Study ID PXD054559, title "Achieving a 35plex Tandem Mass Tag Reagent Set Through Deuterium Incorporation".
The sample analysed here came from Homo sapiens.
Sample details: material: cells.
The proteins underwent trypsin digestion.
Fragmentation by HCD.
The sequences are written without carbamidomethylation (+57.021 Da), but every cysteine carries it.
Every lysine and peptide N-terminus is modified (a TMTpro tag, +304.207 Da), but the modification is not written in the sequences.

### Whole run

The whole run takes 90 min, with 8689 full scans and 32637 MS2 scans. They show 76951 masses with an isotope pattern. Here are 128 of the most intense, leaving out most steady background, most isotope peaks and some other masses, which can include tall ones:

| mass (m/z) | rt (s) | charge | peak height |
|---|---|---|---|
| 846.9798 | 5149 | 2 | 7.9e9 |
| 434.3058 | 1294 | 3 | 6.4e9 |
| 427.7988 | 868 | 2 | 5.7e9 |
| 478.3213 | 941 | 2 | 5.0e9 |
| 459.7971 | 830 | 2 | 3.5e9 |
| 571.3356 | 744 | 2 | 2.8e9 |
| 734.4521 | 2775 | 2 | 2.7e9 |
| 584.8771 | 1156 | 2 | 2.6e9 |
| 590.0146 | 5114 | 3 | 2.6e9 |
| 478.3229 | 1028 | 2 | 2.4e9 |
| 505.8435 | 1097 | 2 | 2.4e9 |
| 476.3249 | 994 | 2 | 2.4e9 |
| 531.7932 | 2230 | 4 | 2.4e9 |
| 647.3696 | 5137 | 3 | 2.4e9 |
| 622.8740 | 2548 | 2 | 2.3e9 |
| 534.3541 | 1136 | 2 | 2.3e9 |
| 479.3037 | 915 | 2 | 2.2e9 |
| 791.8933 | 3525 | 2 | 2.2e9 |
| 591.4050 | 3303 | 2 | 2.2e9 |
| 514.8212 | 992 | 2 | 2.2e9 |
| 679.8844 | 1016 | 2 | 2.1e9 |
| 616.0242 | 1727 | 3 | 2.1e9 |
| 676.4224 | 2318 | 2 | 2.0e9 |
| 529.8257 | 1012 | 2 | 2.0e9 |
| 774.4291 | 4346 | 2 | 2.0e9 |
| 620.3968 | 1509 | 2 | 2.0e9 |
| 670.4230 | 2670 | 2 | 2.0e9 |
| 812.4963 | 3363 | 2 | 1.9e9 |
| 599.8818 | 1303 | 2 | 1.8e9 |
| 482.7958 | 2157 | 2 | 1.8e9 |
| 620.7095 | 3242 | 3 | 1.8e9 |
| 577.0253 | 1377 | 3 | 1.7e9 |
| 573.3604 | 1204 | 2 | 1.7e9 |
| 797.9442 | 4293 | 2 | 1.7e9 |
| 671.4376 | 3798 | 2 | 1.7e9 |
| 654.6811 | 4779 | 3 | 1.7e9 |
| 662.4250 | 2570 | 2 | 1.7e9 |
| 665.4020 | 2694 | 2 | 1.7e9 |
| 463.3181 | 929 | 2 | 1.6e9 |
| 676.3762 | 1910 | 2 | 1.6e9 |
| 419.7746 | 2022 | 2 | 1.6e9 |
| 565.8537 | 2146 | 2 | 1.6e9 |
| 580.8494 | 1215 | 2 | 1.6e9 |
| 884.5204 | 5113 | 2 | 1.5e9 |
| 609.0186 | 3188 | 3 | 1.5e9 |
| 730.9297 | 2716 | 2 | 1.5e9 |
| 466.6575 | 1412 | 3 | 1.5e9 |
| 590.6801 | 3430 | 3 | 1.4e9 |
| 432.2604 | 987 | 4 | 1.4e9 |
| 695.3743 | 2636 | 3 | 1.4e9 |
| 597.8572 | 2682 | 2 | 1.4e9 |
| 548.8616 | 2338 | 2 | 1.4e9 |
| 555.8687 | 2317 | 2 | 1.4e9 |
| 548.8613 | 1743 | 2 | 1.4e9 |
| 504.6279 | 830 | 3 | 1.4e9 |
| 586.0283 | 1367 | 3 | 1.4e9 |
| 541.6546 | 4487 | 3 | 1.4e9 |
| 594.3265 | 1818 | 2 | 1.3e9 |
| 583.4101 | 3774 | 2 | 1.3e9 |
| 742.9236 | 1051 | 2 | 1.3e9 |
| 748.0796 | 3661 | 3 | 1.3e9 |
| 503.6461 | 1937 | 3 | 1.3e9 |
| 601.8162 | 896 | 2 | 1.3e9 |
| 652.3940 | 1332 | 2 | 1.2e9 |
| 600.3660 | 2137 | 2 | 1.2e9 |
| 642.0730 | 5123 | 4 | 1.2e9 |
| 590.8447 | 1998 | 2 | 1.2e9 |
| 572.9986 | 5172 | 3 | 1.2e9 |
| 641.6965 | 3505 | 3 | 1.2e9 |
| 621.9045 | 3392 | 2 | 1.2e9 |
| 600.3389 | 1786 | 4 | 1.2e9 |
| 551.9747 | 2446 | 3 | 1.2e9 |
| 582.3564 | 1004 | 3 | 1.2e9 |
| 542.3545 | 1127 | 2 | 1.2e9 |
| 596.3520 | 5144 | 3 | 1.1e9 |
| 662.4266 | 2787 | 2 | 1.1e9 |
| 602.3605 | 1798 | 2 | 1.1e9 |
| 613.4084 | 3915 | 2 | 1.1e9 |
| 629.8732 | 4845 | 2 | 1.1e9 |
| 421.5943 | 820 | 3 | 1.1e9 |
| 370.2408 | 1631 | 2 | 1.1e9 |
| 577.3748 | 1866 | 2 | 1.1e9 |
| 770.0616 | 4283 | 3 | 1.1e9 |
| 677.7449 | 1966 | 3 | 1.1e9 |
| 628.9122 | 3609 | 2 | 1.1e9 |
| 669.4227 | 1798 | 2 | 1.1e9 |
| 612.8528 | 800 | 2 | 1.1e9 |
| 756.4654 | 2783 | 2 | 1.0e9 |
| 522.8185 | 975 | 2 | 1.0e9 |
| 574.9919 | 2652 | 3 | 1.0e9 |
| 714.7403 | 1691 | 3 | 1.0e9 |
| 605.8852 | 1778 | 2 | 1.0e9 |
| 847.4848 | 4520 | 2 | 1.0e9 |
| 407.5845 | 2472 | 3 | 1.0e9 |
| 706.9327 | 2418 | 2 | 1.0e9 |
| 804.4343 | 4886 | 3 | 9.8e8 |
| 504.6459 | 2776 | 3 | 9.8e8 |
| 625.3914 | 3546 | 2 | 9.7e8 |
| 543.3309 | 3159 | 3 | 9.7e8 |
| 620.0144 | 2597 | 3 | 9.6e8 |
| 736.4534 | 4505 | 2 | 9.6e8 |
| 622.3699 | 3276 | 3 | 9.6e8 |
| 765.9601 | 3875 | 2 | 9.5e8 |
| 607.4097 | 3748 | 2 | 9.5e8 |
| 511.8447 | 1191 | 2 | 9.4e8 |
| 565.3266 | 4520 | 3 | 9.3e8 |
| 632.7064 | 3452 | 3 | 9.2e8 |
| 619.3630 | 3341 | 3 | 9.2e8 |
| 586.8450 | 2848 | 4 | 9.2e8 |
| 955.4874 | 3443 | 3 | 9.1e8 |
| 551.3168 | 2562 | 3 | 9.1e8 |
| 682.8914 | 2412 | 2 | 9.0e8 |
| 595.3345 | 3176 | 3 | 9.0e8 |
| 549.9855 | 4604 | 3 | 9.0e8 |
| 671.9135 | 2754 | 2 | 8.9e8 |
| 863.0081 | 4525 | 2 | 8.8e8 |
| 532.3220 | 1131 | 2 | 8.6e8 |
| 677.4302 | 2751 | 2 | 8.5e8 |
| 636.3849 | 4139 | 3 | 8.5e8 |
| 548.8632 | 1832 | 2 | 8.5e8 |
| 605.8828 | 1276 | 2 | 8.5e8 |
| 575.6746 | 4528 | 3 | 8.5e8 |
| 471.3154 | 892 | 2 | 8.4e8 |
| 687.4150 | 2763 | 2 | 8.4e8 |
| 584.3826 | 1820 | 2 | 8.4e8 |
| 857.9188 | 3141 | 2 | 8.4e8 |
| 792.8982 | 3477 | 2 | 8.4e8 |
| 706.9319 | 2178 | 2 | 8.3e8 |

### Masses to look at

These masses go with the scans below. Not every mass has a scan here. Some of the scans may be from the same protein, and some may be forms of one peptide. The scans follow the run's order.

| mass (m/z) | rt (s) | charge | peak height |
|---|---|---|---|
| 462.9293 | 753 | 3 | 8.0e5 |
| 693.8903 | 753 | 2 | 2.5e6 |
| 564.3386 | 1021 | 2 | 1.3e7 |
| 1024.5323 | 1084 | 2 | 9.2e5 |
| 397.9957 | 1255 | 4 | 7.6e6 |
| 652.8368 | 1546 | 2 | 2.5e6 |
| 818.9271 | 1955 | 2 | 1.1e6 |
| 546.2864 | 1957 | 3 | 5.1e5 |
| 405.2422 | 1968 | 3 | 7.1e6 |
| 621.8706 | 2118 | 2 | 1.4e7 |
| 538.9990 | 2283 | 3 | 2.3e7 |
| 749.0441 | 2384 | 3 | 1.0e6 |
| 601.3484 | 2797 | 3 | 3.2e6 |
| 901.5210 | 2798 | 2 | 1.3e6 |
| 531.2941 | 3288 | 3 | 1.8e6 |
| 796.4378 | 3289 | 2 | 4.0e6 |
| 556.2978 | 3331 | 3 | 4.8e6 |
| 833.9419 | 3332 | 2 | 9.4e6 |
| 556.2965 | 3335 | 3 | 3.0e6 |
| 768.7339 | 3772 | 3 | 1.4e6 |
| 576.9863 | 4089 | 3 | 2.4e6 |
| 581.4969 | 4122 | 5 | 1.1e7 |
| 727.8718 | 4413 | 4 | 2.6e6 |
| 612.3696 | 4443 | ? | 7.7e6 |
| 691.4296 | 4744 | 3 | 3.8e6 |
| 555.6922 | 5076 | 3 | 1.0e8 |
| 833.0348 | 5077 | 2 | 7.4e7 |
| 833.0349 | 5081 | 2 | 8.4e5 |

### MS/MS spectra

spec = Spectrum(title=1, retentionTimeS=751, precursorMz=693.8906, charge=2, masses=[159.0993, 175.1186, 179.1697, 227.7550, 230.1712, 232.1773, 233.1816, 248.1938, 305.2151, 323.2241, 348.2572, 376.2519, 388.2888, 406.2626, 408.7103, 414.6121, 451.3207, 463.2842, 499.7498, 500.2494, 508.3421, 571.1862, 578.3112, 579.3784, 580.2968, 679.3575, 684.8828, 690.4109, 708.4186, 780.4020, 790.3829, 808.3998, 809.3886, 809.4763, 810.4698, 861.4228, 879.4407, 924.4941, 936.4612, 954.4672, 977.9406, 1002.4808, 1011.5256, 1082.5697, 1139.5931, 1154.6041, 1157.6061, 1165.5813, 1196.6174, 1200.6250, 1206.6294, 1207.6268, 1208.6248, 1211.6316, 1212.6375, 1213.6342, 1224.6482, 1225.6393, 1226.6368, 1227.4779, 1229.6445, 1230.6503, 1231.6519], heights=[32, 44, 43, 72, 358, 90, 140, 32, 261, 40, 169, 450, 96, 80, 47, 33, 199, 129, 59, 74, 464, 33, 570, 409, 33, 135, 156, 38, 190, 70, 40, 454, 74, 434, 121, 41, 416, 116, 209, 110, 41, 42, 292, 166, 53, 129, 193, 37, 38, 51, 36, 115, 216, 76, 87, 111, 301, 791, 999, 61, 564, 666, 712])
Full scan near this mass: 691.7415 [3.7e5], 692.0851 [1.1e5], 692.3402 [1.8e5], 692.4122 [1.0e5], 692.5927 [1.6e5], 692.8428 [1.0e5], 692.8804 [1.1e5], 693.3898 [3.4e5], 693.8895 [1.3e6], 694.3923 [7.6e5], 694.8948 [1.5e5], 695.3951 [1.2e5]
Peak labels: 305.2151 is cleaved tag, 348.2572 is a1, 376.2519 is b1, 451.3207 is y1, 463.2842 is b2, 508.3421 is y2, 578.3112 is b3, 579.3784 is y3, 679.3575 is b4, 684.8828 is parent-H2O++, 690.4109 is y4-H2O, 708.4186 is y4, 780.4020 is a5, 790.3829 is b5-H2O, 808.3998 is b5, 809.4763 is y5, 861.4228 is b6-H2O, 879.4407 is b6, 924.4941 is y6, 936.4612 is b7, 1011.5256 is y7
Best match: ASDTEAGK, 0.99

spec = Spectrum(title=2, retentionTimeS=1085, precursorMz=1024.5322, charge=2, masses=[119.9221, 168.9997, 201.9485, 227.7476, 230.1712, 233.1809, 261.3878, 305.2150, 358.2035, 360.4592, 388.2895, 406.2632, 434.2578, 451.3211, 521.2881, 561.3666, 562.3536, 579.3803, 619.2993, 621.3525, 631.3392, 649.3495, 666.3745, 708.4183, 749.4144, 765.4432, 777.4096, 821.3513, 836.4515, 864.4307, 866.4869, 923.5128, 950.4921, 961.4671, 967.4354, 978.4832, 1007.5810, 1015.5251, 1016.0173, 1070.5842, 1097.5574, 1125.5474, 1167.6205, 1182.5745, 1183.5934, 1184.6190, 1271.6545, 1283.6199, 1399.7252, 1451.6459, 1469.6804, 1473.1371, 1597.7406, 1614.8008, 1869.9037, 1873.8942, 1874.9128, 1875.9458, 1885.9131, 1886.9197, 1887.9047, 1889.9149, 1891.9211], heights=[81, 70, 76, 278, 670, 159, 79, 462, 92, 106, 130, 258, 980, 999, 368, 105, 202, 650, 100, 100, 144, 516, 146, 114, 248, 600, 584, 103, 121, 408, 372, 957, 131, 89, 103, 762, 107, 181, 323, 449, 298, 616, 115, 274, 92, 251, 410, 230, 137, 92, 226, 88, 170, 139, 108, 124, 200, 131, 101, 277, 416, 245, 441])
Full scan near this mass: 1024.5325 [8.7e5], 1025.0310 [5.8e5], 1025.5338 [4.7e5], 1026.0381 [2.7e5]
Peak labels: 305.2150 is cleaved tag, 406.2632 is a1, 434.2578 is b1, 451.3211 is y1, 521.2881 is b2, 561.3666 is y2-H2O, 562.3536 is y2-NH3, 579.3803 is y2, 621.3525 is a3, 631.3392 is b3-H2O, 649.3495 is b3, 708.4183 is y3, 749.4144 is a4, 765.4432 is y4, 777.4096 is b4, 864.4307 is b5, 866.4869 is y5, 923.5128 is y6, 950.4921 is a6, 961.4671 is b6-NH3, 978.4832 is b6, 1015.5251 is parent-H2O++, 1016.0173 is parent-NH3++, 1070.5842 is y7, 1097.5574 is a7, 1125.5474 is b7, 1182.5745 is b8, 1184.6190 is y8, 1271.6545 is y9, 1283.6199 is b9, 1399.7252 is y10, 1469.6804 is b11, 1597.7406 is b12, 1614.8008 is y12
Best match: ESQQSNFGTGEQK, 0.99

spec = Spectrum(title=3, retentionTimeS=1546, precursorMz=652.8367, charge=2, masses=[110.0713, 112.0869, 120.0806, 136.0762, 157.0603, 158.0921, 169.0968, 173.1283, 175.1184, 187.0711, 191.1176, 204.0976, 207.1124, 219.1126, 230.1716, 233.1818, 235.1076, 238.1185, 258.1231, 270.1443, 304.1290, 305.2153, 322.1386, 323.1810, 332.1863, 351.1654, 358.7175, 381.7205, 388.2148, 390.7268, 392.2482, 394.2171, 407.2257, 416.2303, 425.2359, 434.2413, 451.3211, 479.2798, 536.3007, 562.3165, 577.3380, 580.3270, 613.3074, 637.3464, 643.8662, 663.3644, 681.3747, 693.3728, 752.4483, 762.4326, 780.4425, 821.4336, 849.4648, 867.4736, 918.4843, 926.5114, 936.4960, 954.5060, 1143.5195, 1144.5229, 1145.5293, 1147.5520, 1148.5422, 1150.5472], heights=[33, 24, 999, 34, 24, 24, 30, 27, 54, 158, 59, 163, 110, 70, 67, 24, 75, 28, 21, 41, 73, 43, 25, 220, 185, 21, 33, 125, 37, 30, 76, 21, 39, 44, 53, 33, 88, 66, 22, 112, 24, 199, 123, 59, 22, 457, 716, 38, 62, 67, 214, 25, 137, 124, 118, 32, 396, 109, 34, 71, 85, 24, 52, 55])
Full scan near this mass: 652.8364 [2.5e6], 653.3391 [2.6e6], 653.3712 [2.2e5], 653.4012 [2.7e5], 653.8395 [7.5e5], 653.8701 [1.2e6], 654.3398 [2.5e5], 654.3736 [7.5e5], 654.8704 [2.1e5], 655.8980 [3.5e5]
Peak labels: 120.0806 is imm(F), 187.0711 is y2-NH3, 191.1176 is int(FA-CO), 204.0976 is y2, 207.1124 is int(SF-CO), 219.1126 is int(FA), 235.1076 is int(SF), 304.1290 is int(SSF-H2O), 305.2153 is cleaved tag, 322.1386 is int(SSF), 351.1654 is y3, 392.2482 is b1, 479.2798 is b2, 562.3165 is b3-H2O, 580.3270 is b3, 663.3644 is b4-H2O, 681.3747 is b4, 752.4483 is a5, 762.4326 is b5-H2O, 780.4425 is b5, 849.4648 is b6-H2O, 867.4736 is b6, 926.5114 is a7, 936.4960 is b7-H2O, 954.5060 is b7
Best match: SSTTVSSFAN, 0.99

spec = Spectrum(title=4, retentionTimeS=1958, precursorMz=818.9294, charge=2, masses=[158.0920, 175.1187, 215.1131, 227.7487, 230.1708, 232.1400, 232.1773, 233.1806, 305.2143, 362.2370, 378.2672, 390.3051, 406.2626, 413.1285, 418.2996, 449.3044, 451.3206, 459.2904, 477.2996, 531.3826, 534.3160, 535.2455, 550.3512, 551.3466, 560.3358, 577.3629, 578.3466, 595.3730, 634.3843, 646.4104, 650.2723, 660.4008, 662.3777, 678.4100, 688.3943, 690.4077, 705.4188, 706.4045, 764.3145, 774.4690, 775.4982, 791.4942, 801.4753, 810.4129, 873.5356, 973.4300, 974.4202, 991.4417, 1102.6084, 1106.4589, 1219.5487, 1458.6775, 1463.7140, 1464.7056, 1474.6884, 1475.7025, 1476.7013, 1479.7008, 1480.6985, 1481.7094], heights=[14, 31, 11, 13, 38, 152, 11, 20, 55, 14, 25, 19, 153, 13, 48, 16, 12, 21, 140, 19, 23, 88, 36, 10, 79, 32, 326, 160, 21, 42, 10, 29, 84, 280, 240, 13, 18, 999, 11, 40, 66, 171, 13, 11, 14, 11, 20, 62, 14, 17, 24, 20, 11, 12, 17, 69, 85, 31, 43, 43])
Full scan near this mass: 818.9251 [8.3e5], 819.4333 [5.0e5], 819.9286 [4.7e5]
Peak labels: 158.0920 is y1-NH3, 175.1187 is y1, 215.1131 is y2-NH3, 232.1400 is y2, 305.2143 is cleaved tag, 390.3051 is a1, 418.2996 is b1, 531.3826 is b2, 535.2455 is y5, 646.4104 is b3, 650.2723 is y6, 764.3145 is y7, 774.4690 is b4, 810.4129 is parent-NH3++, 873.5356 is b5, 973.4300 is y9-H2O, 974.4202 is y9-NH3, 991.4417 is y9, 1102.6084 is b7, 1106.4589 is y10, 1219.5487 is y11
Best match: LIDQVNDTSDGR, 0.99

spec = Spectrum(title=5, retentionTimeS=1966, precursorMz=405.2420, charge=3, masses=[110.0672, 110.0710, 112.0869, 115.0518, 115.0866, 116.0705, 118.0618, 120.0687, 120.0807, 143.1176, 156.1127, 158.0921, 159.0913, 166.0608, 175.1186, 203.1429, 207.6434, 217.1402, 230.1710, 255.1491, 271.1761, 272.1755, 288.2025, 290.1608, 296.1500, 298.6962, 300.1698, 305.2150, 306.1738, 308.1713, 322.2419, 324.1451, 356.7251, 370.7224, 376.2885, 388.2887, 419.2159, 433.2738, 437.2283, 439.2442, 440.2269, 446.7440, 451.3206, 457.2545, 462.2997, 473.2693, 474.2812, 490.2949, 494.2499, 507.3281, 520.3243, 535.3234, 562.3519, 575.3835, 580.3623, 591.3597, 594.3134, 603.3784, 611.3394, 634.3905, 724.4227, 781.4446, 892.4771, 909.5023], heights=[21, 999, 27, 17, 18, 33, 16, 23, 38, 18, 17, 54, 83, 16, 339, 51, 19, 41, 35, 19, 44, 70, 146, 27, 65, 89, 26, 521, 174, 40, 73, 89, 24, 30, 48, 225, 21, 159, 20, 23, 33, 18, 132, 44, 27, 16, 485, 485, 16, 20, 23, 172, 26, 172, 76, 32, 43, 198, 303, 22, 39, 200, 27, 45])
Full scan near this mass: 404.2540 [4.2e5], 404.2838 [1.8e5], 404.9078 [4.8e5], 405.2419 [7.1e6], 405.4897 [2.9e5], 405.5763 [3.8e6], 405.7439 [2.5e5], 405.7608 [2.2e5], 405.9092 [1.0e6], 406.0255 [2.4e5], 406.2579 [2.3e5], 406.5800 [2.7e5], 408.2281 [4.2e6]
Peak labels: 110.0710 is imm(H), 112.0869 is imm(R-NH3), 158.0921 is y1-NH3, 159.0913 is imm(W), 175.1186 is y1, 271.1761 is y2-NH3, 272.1755 is int(WL-CO), 288.2025 is y2, 296.1500 is int(HW-CO), 300.1698 is int(WL), 305.2150 is cleaved tag, 306.1738 is y4++, 308.1713 is int(GLH), 324.1451 is int(HW), 370.7224 is b4++, 433.2738 is b1, 437.2283 is int(LHW), 457.2545 is y3-NH3, 462.2997 is a2, 473.2693 is b2-NH3, 474.2812 is y3, 490.2949 is b2, 494.2499 is int(GLHW), 575.3835 is a3, 594.3134 is y4-NH3, 603.3784 is b3, 611.3394 is y4, 724.4227 is y5, 781.4446 is y6
Best match: QGLHWLR, 0.99

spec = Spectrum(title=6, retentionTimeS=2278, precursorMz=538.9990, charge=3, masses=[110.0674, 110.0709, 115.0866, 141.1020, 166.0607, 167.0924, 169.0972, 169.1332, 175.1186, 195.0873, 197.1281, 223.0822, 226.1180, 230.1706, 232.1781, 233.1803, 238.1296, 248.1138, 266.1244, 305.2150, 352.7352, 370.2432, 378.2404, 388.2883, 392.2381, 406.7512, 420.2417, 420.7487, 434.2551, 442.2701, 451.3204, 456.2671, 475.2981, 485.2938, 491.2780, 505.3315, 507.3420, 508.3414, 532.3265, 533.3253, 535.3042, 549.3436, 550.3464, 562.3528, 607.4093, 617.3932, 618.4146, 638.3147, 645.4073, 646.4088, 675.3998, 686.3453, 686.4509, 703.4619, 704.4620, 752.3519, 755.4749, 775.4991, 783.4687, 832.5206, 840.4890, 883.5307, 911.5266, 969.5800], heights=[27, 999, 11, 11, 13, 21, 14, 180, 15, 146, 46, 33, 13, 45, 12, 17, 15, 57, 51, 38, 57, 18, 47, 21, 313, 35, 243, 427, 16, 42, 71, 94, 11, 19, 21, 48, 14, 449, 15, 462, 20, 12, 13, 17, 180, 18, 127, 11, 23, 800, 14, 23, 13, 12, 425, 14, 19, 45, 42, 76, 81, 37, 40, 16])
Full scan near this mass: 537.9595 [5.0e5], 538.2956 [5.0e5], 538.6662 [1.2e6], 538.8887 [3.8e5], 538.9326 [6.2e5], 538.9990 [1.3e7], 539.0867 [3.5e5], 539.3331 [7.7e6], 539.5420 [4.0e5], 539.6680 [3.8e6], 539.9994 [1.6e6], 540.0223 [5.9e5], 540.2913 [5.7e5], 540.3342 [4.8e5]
Peak labels: 110.0709 is imm(H), 141.1020 is int(AP-CO), 167.0924 is int(HG-CO), 169.0972 is int(AP), 169.1332 is int(PV-CO), 195.0873 is int(HG), 197.1281 is int(PV), 226.1180 is int(GAP), 266.1244 is int(HGA), 305.2150 is cleaved tag, 352.7352 is y4++, 392.2381 is b4++, 420.2417 is b1, 420.7487 is b5++, 451.3204 is y1, 456.2671 is b6++, 485.2938 is y7++, 505.3315 is a2, 508.3414 is y2, 533.3253 is b2, 607.4093 is y3, 618.4146 is a3, 646.4088 is b3, 686.4509 is y4-H2O, 704.4620 is y4, 755.4749 is a4, 775.4991 is y5, 783.4687 is b4, 832.5206 is y6, 840.4890 is b5, 883.5307 is a6, 911.5266 is b6, 969.5800 is y7
Best match: DLIHGAPVGK, 0.99

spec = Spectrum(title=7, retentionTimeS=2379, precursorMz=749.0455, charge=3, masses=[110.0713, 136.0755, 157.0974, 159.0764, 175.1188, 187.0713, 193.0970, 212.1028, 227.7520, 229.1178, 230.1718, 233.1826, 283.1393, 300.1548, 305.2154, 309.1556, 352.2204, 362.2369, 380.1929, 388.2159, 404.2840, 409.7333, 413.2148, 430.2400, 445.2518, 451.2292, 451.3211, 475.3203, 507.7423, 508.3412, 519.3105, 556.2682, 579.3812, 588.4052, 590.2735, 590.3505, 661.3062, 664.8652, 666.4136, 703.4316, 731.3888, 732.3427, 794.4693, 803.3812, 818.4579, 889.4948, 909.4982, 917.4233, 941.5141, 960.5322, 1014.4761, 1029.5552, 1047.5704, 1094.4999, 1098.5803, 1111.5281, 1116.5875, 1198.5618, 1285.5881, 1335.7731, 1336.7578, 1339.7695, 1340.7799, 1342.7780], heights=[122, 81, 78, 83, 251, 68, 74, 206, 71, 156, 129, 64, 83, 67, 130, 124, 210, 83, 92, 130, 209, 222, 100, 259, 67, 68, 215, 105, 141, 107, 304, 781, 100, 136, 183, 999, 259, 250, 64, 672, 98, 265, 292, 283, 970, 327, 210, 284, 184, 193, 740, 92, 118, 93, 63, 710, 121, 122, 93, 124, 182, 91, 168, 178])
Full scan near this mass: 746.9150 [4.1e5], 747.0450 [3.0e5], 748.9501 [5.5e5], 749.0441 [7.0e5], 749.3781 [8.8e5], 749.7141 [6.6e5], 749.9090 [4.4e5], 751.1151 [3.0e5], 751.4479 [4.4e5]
Peak labels: 159.0764 is int(AS), 175.1188 is y1, 187.0713 is int(DA), 212.1028 is int(PN), 229.1178 is int(LD), 283.1393 is int(PNA), 300.1548 is int(DAL), 305.2154 is cleaved tag, 309.1556 is int(PPN), 380.1929 is int(PPNA), 404.2840 is b1, 413.2148 is y4-NH3, 430.2400 is y4, 451.2292 is int(PPNAA), 507.7423 is y10++, 519.3105 is b2, 556.2682 is y11++, 590.2735 is y5, 590.3505 is b3, 661.3062 is y6, 703.4316 is b4, 732.3427 is y7, 803.3812 is y8, 818.4579 is b5, 889.4948 is b6, 917.4233 is y9, 960.5322 is b7, 1014.4761 is y10, 1029.5552 is b8-H2O, 1047.5704 is b8, 1094.4999 is y11-NH3, 1111.5281 is y11, 1116.5875 is b9-H2O, 1198.5618 is y12, 1285.5881 is y13
Best match: VDALDAASSPPNAAACPSAR, 0.99

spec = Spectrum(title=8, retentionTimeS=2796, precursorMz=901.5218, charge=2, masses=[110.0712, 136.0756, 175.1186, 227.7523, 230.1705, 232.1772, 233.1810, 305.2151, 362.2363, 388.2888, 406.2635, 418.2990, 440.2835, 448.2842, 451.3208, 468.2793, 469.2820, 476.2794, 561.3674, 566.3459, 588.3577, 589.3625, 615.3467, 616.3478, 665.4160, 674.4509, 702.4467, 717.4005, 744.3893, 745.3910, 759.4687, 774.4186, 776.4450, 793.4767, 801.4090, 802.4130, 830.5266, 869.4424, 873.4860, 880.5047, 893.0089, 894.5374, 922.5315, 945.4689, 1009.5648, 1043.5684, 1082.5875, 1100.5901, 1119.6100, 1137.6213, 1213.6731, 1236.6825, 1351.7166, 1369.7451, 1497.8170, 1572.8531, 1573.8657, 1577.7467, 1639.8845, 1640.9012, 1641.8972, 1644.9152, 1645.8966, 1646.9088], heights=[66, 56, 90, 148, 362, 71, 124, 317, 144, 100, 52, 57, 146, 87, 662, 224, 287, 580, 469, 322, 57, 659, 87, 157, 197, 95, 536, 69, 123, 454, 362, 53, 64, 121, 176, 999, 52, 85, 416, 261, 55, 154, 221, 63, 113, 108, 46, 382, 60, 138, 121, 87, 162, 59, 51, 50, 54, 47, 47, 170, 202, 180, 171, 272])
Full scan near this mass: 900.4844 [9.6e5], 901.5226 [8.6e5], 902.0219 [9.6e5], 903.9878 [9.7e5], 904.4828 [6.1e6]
Peak labels: 136.0756 is imm(Y), 305.2151 is cleaved tag, 362.2363 is b1, 448.2842 is a2, 451.3208 is y1, 476.2794 is b2, 561.3674 is a3, 566.3459 is y2, 589.3625 is b3, 665.4160 is y3, 674.4509 is a4, 702.4467 is b4, 759.4687 is b5, 776.4450 is y4-NH3, 793.4767 is y4, 880.5047 is y5, 893.0089 is parent-NH3++, 894.5374 is a6, 922.5315 is b6, 1009.5648 is b7, 1043.5684 is y6, 1082.5875 is y7-H2O, 1100.5901 is y7, 1119.6100 is b8-H2O, 1137.6213 is b8, 1213.6731 is y8, 1236.6825 is b9, 1351.7166 is b10
Best match: GNIIGYSQVDK, 0.99

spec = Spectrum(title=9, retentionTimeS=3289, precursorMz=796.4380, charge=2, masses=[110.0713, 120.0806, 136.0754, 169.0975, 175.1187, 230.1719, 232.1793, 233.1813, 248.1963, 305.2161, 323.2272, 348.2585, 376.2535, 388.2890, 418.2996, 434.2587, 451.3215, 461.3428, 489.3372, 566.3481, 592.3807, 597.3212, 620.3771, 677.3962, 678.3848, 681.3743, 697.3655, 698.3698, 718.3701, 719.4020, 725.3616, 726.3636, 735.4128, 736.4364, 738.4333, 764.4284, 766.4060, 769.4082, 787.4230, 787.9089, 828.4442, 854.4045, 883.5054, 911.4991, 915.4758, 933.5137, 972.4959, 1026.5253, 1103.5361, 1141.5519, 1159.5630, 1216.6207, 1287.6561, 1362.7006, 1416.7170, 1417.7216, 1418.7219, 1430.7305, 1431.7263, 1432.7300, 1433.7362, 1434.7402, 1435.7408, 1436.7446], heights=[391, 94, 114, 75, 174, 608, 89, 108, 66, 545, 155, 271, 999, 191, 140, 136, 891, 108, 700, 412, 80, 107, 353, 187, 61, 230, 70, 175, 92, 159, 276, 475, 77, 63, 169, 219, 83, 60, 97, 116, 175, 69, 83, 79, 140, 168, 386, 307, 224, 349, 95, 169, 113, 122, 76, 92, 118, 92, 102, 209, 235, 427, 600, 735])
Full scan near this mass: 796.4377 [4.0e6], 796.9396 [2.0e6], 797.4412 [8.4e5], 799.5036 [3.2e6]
Peak labels: 120.0806 is imm(F), 305.2161 is cleaved tag, 348.2585 is a1, 376.2535 is b1, 451.3215 is y1, 461.3428 is a2, 489.3372 is b2, 566.3481 is y2, 592.3807 is a3, 620.3771 is b3, 677.3962 is b4, 681.3743 is y3, 736.4364 is a5, 764.4284 is b5, 828.4442 is y4, 883.5054 is a6, 911.4991 is b6, 915.4758 is y5, 972.4959 is y6, 1026.5253 is b7, 1103.5361 is y7, 1141.5519 is b8, 1216.6207 is y8
Best match: ALMGSFDDK, 0.99

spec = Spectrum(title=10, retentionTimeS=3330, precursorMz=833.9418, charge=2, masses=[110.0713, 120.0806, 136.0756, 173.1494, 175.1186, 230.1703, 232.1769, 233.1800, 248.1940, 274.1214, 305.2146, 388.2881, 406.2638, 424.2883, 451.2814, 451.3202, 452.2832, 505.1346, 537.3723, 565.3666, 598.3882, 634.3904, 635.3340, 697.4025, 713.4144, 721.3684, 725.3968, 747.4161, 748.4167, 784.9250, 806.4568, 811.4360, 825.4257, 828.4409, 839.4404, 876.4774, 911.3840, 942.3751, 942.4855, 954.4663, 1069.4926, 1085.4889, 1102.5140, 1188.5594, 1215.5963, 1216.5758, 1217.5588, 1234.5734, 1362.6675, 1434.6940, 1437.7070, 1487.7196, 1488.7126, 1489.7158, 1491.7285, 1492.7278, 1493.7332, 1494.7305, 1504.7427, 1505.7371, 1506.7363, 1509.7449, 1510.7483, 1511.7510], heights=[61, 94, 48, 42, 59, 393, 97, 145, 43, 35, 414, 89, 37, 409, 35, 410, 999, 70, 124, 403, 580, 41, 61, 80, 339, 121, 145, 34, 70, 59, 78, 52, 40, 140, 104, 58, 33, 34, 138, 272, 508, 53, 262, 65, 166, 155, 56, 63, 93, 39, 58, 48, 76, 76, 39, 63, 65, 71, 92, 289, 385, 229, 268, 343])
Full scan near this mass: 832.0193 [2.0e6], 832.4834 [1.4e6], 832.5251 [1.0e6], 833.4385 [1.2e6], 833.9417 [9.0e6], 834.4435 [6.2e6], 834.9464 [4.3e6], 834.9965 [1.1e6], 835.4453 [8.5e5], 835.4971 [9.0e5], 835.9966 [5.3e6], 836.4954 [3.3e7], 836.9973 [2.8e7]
Peak labels: 120.0806 is imm(F), 274.1214 is int(IC), 305.2146 is cleaved tag, 424.2883 is a1, 451.3202 is y1, 452.2832 is b1, 505.1346 is int(CNDD), 537.3723 is a2, 565.3666 is b2, 598.3882 is y2, 697.4025 is a3, 713.4144 is y3, 725.3968 is b3, 825.4257 is parent-NH3++, 828.4409 is y4, 839.4404 is b4, 942.4855 is y5, 954.4663 is b5, 1069.4926 is b6, 1085.4889 is y6-NH3, 1102.5140 is y6, 1215.5963 is y7
Best match: FICNDDFK, 0.99

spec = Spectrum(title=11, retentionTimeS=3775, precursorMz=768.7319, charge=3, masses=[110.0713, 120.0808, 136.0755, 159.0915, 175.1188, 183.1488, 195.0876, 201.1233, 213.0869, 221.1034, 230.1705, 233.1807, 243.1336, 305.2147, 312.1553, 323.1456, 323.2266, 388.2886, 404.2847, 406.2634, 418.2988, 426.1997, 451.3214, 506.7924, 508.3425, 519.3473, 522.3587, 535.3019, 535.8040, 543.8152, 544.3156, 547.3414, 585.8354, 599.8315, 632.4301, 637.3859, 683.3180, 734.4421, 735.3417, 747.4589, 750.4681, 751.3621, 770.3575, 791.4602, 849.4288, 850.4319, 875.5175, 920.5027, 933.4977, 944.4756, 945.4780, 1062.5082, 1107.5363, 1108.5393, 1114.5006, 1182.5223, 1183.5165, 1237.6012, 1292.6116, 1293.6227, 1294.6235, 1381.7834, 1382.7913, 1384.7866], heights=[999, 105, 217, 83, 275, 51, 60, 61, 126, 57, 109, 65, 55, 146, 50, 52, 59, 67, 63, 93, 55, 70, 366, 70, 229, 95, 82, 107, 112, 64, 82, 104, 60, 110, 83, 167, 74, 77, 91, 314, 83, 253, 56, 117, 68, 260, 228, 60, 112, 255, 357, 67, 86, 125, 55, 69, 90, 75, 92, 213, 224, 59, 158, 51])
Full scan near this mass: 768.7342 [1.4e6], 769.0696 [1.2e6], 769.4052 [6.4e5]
Peak labels: 110.0713 is imm(H), 136.0755 is imm(Y), 159.0915 is imm(W), 175.1188 is y1, 305.2147 is cleaved tag, 323.1456 is int(QHG), 406.2634 is b1, 506.7924 is b6++, 519.3473 is b2, 535.3019 is b7++, 535.8040 is b7++ isotope, 632.4301 is b3, 747.4589 is b4, 875.5175 is b5, 944.4756 is y7, 1107.5363 is y8, 1292.6116 is y10
Best match: TLLDQHGQYPIWMNQR, 0.99

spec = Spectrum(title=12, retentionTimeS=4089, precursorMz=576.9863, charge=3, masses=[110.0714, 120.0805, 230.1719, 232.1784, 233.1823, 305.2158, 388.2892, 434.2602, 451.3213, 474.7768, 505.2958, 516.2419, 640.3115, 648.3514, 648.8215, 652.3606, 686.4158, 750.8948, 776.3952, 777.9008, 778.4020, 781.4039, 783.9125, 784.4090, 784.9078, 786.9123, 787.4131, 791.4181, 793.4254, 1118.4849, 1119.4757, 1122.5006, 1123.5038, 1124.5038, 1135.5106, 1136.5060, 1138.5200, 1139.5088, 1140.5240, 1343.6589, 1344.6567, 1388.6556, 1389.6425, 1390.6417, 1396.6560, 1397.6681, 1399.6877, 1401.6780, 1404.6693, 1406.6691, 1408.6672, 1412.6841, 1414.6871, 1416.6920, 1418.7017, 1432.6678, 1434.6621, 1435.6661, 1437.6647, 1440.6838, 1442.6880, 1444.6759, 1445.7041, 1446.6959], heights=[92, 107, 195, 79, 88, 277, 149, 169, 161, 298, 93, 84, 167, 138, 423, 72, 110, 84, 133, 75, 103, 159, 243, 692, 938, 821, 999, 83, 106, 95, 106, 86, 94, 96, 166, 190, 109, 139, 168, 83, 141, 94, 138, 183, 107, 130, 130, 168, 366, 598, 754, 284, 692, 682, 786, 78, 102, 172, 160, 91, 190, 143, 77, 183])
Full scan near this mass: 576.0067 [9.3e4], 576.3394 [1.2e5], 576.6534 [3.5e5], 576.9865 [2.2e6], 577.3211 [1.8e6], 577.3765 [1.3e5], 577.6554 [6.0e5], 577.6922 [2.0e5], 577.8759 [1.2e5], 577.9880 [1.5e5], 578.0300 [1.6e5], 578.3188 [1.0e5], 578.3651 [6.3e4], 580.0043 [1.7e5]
Peak labels: nothing assigned
Best match: unknown

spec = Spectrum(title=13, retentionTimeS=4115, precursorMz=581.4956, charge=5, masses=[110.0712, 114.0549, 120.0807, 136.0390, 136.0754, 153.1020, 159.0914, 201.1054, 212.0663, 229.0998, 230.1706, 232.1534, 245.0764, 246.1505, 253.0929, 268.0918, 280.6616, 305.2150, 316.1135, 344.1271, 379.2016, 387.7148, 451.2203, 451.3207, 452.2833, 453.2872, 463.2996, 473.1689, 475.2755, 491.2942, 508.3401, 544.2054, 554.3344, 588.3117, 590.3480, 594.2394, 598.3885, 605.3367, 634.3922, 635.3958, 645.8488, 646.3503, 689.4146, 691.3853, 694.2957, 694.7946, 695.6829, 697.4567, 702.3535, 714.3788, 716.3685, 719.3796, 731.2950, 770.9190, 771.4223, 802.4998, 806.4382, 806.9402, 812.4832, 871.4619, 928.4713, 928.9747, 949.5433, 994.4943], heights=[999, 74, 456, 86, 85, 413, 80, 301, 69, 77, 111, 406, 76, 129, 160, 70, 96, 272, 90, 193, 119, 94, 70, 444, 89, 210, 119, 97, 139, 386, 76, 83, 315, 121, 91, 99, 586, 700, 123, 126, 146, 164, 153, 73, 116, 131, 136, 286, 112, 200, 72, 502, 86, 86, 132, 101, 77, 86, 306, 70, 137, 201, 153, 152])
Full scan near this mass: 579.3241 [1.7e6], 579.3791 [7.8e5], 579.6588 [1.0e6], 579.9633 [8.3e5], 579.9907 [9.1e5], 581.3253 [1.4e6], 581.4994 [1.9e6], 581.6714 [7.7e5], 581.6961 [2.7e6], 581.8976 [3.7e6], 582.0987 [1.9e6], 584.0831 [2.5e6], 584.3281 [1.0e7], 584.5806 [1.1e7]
Peak labels: 110.0712 is imm(H), 120.0807 is imm(F), 159.0914 is imm(W), 201.1054 is int(PM-CO), 229.0998 is int(PM), 245.0764 is int(DE), 253.0929 is int(HD), 305.2150 is cleaved tag, 316.1135 is int(DEA), 344.1271 is int(PMD), 451.3207 is y1, 463.2996 is a1, 473.1689 is int(PMDE), 475.2755 is y5++, 491.2942 is b1, 544.2054 is int(PMDEA), 588.3117 is b2-NH3, 598.3885 is y2, 605.3367 is b2, 645.8488 is y8++, 646.3503 is y8++ isotope, 691.3853 is a3, 697.4567 is y3, 702.3535 is b3-NH3, 714.3788 is y9++, 719.3796 is b3, 770.9190 is y10++, 771.4223 is y10++ isotope, 806.4382 is y11++, 806.9402 is y11++ isotope, 812.4832 is y4, 928.4713 is y13++, 928.9747 is y13++ isotope, 949.5433 is y5
Best match: WNNTPMDEALHFGHHDVFK, 0.99

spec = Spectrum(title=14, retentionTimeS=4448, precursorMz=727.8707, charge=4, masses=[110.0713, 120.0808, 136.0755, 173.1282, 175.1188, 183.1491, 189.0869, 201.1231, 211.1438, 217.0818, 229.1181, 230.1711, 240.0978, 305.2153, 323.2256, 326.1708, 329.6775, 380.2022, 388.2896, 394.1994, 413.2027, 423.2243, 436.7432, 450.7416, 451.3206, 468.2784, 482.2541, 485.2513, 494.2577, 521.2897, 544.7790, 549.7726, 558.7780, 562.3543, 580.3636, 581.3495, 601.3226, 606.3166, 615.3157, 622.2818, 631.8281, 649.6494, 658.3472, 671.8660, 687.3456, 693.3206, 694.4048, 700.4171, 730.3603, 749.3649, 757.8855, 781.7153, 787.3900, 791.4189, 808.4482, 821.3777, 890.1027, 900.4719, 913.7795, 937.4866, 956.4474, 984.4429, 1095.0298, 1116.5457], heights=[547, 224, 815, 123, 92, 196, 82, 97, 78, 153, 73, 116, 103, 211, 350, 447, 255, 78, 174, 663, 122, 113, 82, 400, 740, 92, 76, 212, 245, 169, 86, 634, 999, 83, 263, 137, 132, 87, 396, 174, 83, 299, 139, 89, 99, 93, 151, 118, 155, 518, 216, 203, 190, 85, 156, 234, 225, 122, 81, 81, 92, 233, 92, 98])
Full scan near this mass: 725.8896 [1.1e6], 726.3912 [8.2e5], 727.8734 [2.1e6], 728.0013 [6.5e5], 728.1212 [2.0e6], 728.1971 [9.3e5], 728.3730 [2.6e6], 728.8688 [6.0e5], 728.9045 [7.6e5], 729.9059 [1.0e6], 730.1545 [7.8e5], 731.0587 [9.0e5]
Peak labels: 110.0713 is imm(H), 173.1282 is int(IS-CO), 189.0869 is int(SE-CO), 201.1231 is int(IS), 217.0818 is int(SE), 229.1181 is int(ID), 305.2153 is cleaved tag, 329.6775 is b3++, 394.1994 is b4++, 450.7416 is b5++, 451.3206 is y1, 485.2513 is b6-H2O++, 494.2577 is b6++, 521.2897 is b2, 549.7726 is b7-H2O++, 558.7780 is b7++, 562.3543 is y2-H2O, 580.3636 is y2, 606.3166 is b8-H2O++, 615.3157 is b8++, 658.3472 is b3, 671.8660 is b9++, 694.4048 is y3, 757.8855 is b11++, 787.3900 is b4, 791.4189 is y4-NH3, 808.4482 is y4, 900.4719 is b5, 937.4866 is y5, 1116.5457 is b7
Best match: SEHEISEIIDGLSEQENNEK, 0.99

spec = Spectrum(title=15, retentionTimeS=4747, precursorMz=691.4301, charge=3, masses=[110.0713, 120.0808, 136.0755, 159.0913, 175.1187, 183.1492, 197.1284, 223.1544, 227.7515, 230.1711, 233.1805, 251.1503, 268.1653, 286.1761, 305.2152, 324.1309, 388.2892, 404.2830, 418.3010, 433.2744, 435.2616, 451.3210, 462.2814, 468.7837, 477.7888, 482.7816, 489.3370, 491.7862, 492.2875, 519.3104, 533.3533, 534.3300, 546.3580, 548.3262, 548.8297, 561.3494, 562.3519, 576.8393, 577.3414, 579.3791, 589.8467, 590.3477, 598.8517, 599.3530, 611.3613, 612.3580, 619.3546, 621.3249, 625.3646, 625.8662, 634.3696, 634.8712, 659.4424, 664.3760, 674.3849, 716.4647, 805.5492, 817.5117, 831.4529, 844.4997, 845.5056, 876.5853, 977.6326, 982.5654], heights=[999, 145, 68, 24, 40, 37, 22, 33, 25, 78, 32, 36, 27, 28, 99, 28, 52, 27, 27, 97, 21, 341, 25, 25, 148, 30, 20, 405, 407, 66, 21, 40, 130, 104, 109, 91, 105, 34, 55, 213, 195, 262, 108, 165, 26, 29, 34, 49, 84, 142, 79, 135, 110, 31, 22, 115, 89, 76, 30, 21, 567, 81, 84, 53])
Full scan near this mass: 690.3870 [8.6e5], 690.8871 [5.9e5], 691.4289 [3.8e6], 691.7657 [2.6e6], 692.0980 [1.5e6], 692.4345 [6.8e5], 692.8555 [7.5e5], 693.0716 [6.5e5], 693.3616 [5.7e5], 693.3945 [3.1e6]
Peak labels: 110.0713 is imm(H), 223.1544 is int(HL-CO), 251.1503 is int(HL), 268.1653 is int(LTA-H2O), 286.1761 is int(LTA), 305.2152 is cleaved tag, 324.1309 is int(GEH), 433.2744 is b1, 451.3210 is y1, 482.7816 is b6-H2O++, 491.7862 is b6++, 492.2875 is b6++ isotope, 546.3580 is b2, 548.3262 is b7++, 548.8297 is b7++ isotope, 562.3519 is y2-NH3, 579.3791 is y2, 589.8467 is b8-H2O++, 590.3477 is b8-H2O++ isotope, 598.8517 is b8++, 625.3646 is b9-H2O++, 634.3696 is b9++, 659.4424 is b3, 716.4647 is b4, 805.5492 is y4, 817.5117 is a5, 845.5056 is b5, 876.5853 is y5, 977.6326 is y6, 982.5654 is b6
Best match: QLLGEHLTAILQK, 0.99

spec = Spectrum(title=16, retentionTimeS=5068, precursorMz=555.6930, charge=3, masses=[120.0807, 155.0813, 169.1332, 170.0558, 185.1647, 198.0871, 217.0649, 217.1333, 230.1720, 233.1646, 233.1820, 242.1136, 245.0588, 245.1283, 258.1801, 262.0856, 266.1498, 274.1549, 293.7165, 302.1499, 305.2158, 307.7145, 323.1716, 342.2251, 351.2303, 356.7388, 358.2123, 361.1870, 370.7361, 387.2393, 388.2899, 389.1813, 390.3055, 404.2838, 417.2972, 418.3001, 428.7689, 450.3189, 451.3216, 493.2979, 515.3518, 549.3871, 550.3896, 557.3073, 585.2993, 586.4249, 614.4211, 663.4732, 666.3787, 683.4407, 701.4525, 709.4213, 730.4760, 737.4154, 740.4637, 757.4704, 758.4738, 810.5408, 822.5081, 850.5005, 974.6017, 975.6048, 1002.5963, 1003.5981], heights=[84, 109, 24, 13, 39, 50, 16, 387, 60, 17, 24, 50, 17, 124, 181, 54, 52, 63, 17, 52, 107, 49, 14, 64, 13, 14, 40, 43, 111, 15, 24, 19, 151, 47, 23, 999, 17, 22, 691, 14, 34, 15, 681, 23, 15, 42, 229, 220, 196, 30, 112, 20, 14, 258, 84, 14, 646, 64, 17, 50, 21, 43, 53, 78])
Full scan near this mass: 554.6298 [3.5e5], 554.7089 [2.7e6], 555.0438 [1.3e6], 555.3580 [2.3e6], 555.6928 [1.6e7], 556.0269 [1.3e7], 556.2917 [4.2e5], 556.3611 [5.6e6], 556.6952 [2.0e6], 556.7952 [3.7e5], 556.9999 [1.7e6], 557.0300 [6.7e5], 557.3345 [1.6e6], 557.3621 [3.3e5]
Peak labels: 120.0807 is imm(F), 155.0813 is int(GP), 217.1333 is int(PF-CO), 242.1136 is int(SGP), 245.1283 is int(PF), 302.1499 is int(GPF), 305.2158 is cleaved tag, 358.2123 is int(PFL), 389.1813 is int(SGPF), 390.3055 is a1, 418.3001 is b1, 451.3216 is y1, 515.3518 is b2, 550.3896 is y2, 586.4249 is a3, 614.4211 is b3, 663.4732 is y3, 683.4407 is b4-H2O, 701.4525 is b4, 730.4760 is a5, 740.4637 is b5-H2O, 758.4738 is b5, 810.5408 is y4, 974.6017 is a7, 1002.5963 is b7
Best match: IPVSGPFLVK, 0.99

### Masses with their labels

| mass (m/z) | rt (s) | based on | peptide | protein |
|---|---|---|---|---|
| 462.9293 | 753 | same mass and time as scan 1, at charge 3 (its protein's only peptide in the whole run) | ASDTEAGK | IGSF3 (rests on one peptide) |
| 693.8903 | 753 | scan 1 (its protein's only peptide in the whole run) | ASDTEAGK | IGSF3 (rests on one peptide) |
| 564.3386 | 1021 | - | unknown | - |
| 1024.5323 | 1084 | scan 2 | ESQQSNFGTGEQK | AFF4 |
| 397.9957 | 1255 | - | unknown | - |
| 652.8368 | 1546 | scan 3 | SSTTVSSFAN | CUL4B |
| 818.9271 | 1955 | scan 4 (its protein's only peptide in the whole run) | LIDQVNDTSDGR | KATNIP (rests on one peptide) |
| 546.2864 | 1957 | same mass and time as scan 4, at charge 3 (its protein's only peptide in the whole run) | LIDQVNDTSDGR | KATNIP (rests on one peptide) |
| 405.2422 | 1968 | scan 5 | QGLHWLR | AFF4 (or a close relative) |
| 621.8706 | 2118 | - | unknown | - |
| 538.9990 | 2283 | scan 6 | DLIHGAPVGK | SMC1A |
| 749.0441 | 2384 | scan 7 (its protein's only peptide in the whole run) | VDALDAASSPPNAAACPSAR | ALKBH6 (rests on one peptide) |
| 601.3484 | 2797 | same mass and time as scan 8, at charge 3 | GNIIGYSQVDK | MOCOS |
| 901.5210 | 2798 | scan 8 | GNIIGYSQVDK | MOCOS |
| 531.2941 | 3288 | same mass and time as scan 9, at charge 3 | ALMGSFDDK | NCOR1 |
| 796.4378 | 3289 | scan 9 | ALMGSFDDK | NCOR1 |
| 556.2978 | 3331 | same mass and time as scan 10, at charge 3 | FICNDDFK | CUL4B |
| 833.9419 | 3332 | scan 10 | FICNDDFK | CUL4B |
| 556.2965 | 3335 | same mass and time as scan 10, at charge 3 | FICNDDFK | CUL4B |
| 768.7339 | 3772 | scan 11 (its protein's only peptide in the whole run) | TLLDQHGQYPIWMNQR | LLPH (rests on one peptide) |
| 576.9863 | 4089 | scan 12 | unknown | - |
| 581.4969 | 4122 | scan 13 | WNNTPMDEALHFGHHDVFK | GLS |
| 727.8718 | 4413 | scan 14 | SEHEISEIIDGLSEQENNEK | NCOR1 |
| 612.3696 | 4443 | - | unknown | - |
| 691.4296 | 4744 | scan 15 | QLLGEHLTAILQK | CUL4B (or a close relative) |
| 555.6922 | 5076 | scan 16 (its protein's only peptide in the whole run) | IPVSGPFLVK | IGF2BP3 (rests on one peptide) |
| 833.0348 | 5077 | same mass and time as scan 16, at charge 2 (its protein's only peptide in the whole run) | IPVSGPFLVK | IGF2BP3 (rests on one peptide) |
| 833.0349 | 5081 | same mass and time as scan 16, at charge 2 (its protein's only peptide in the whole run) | IPVSGPFLVK | IGF2BP3 (rests on one peptide) |

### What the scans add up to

- Scans 2 and 5: 2 peptides of AF4/FMR2 family member 4 (AFF4, Q9UHB7). These scans cover residues 351-363 and 1150-1156 of its 1163 residues. 1 of the peptides could also come from a close relative.
- Scans 3, 10 and 15: 3 peptides of Cullin-4B (CUL4B, Q13620). These scans cover residues 179-188, 447-459 and 808-815 of its 913 residues. 1 of the peptides could also come from a close relative.
- Scans 9 and 14: 2 peptides of Nuclear receptor corepressor 1 (NCOR1, O75376). These scans cover residues 376-395 and 2270-2278 of its 2440 residues.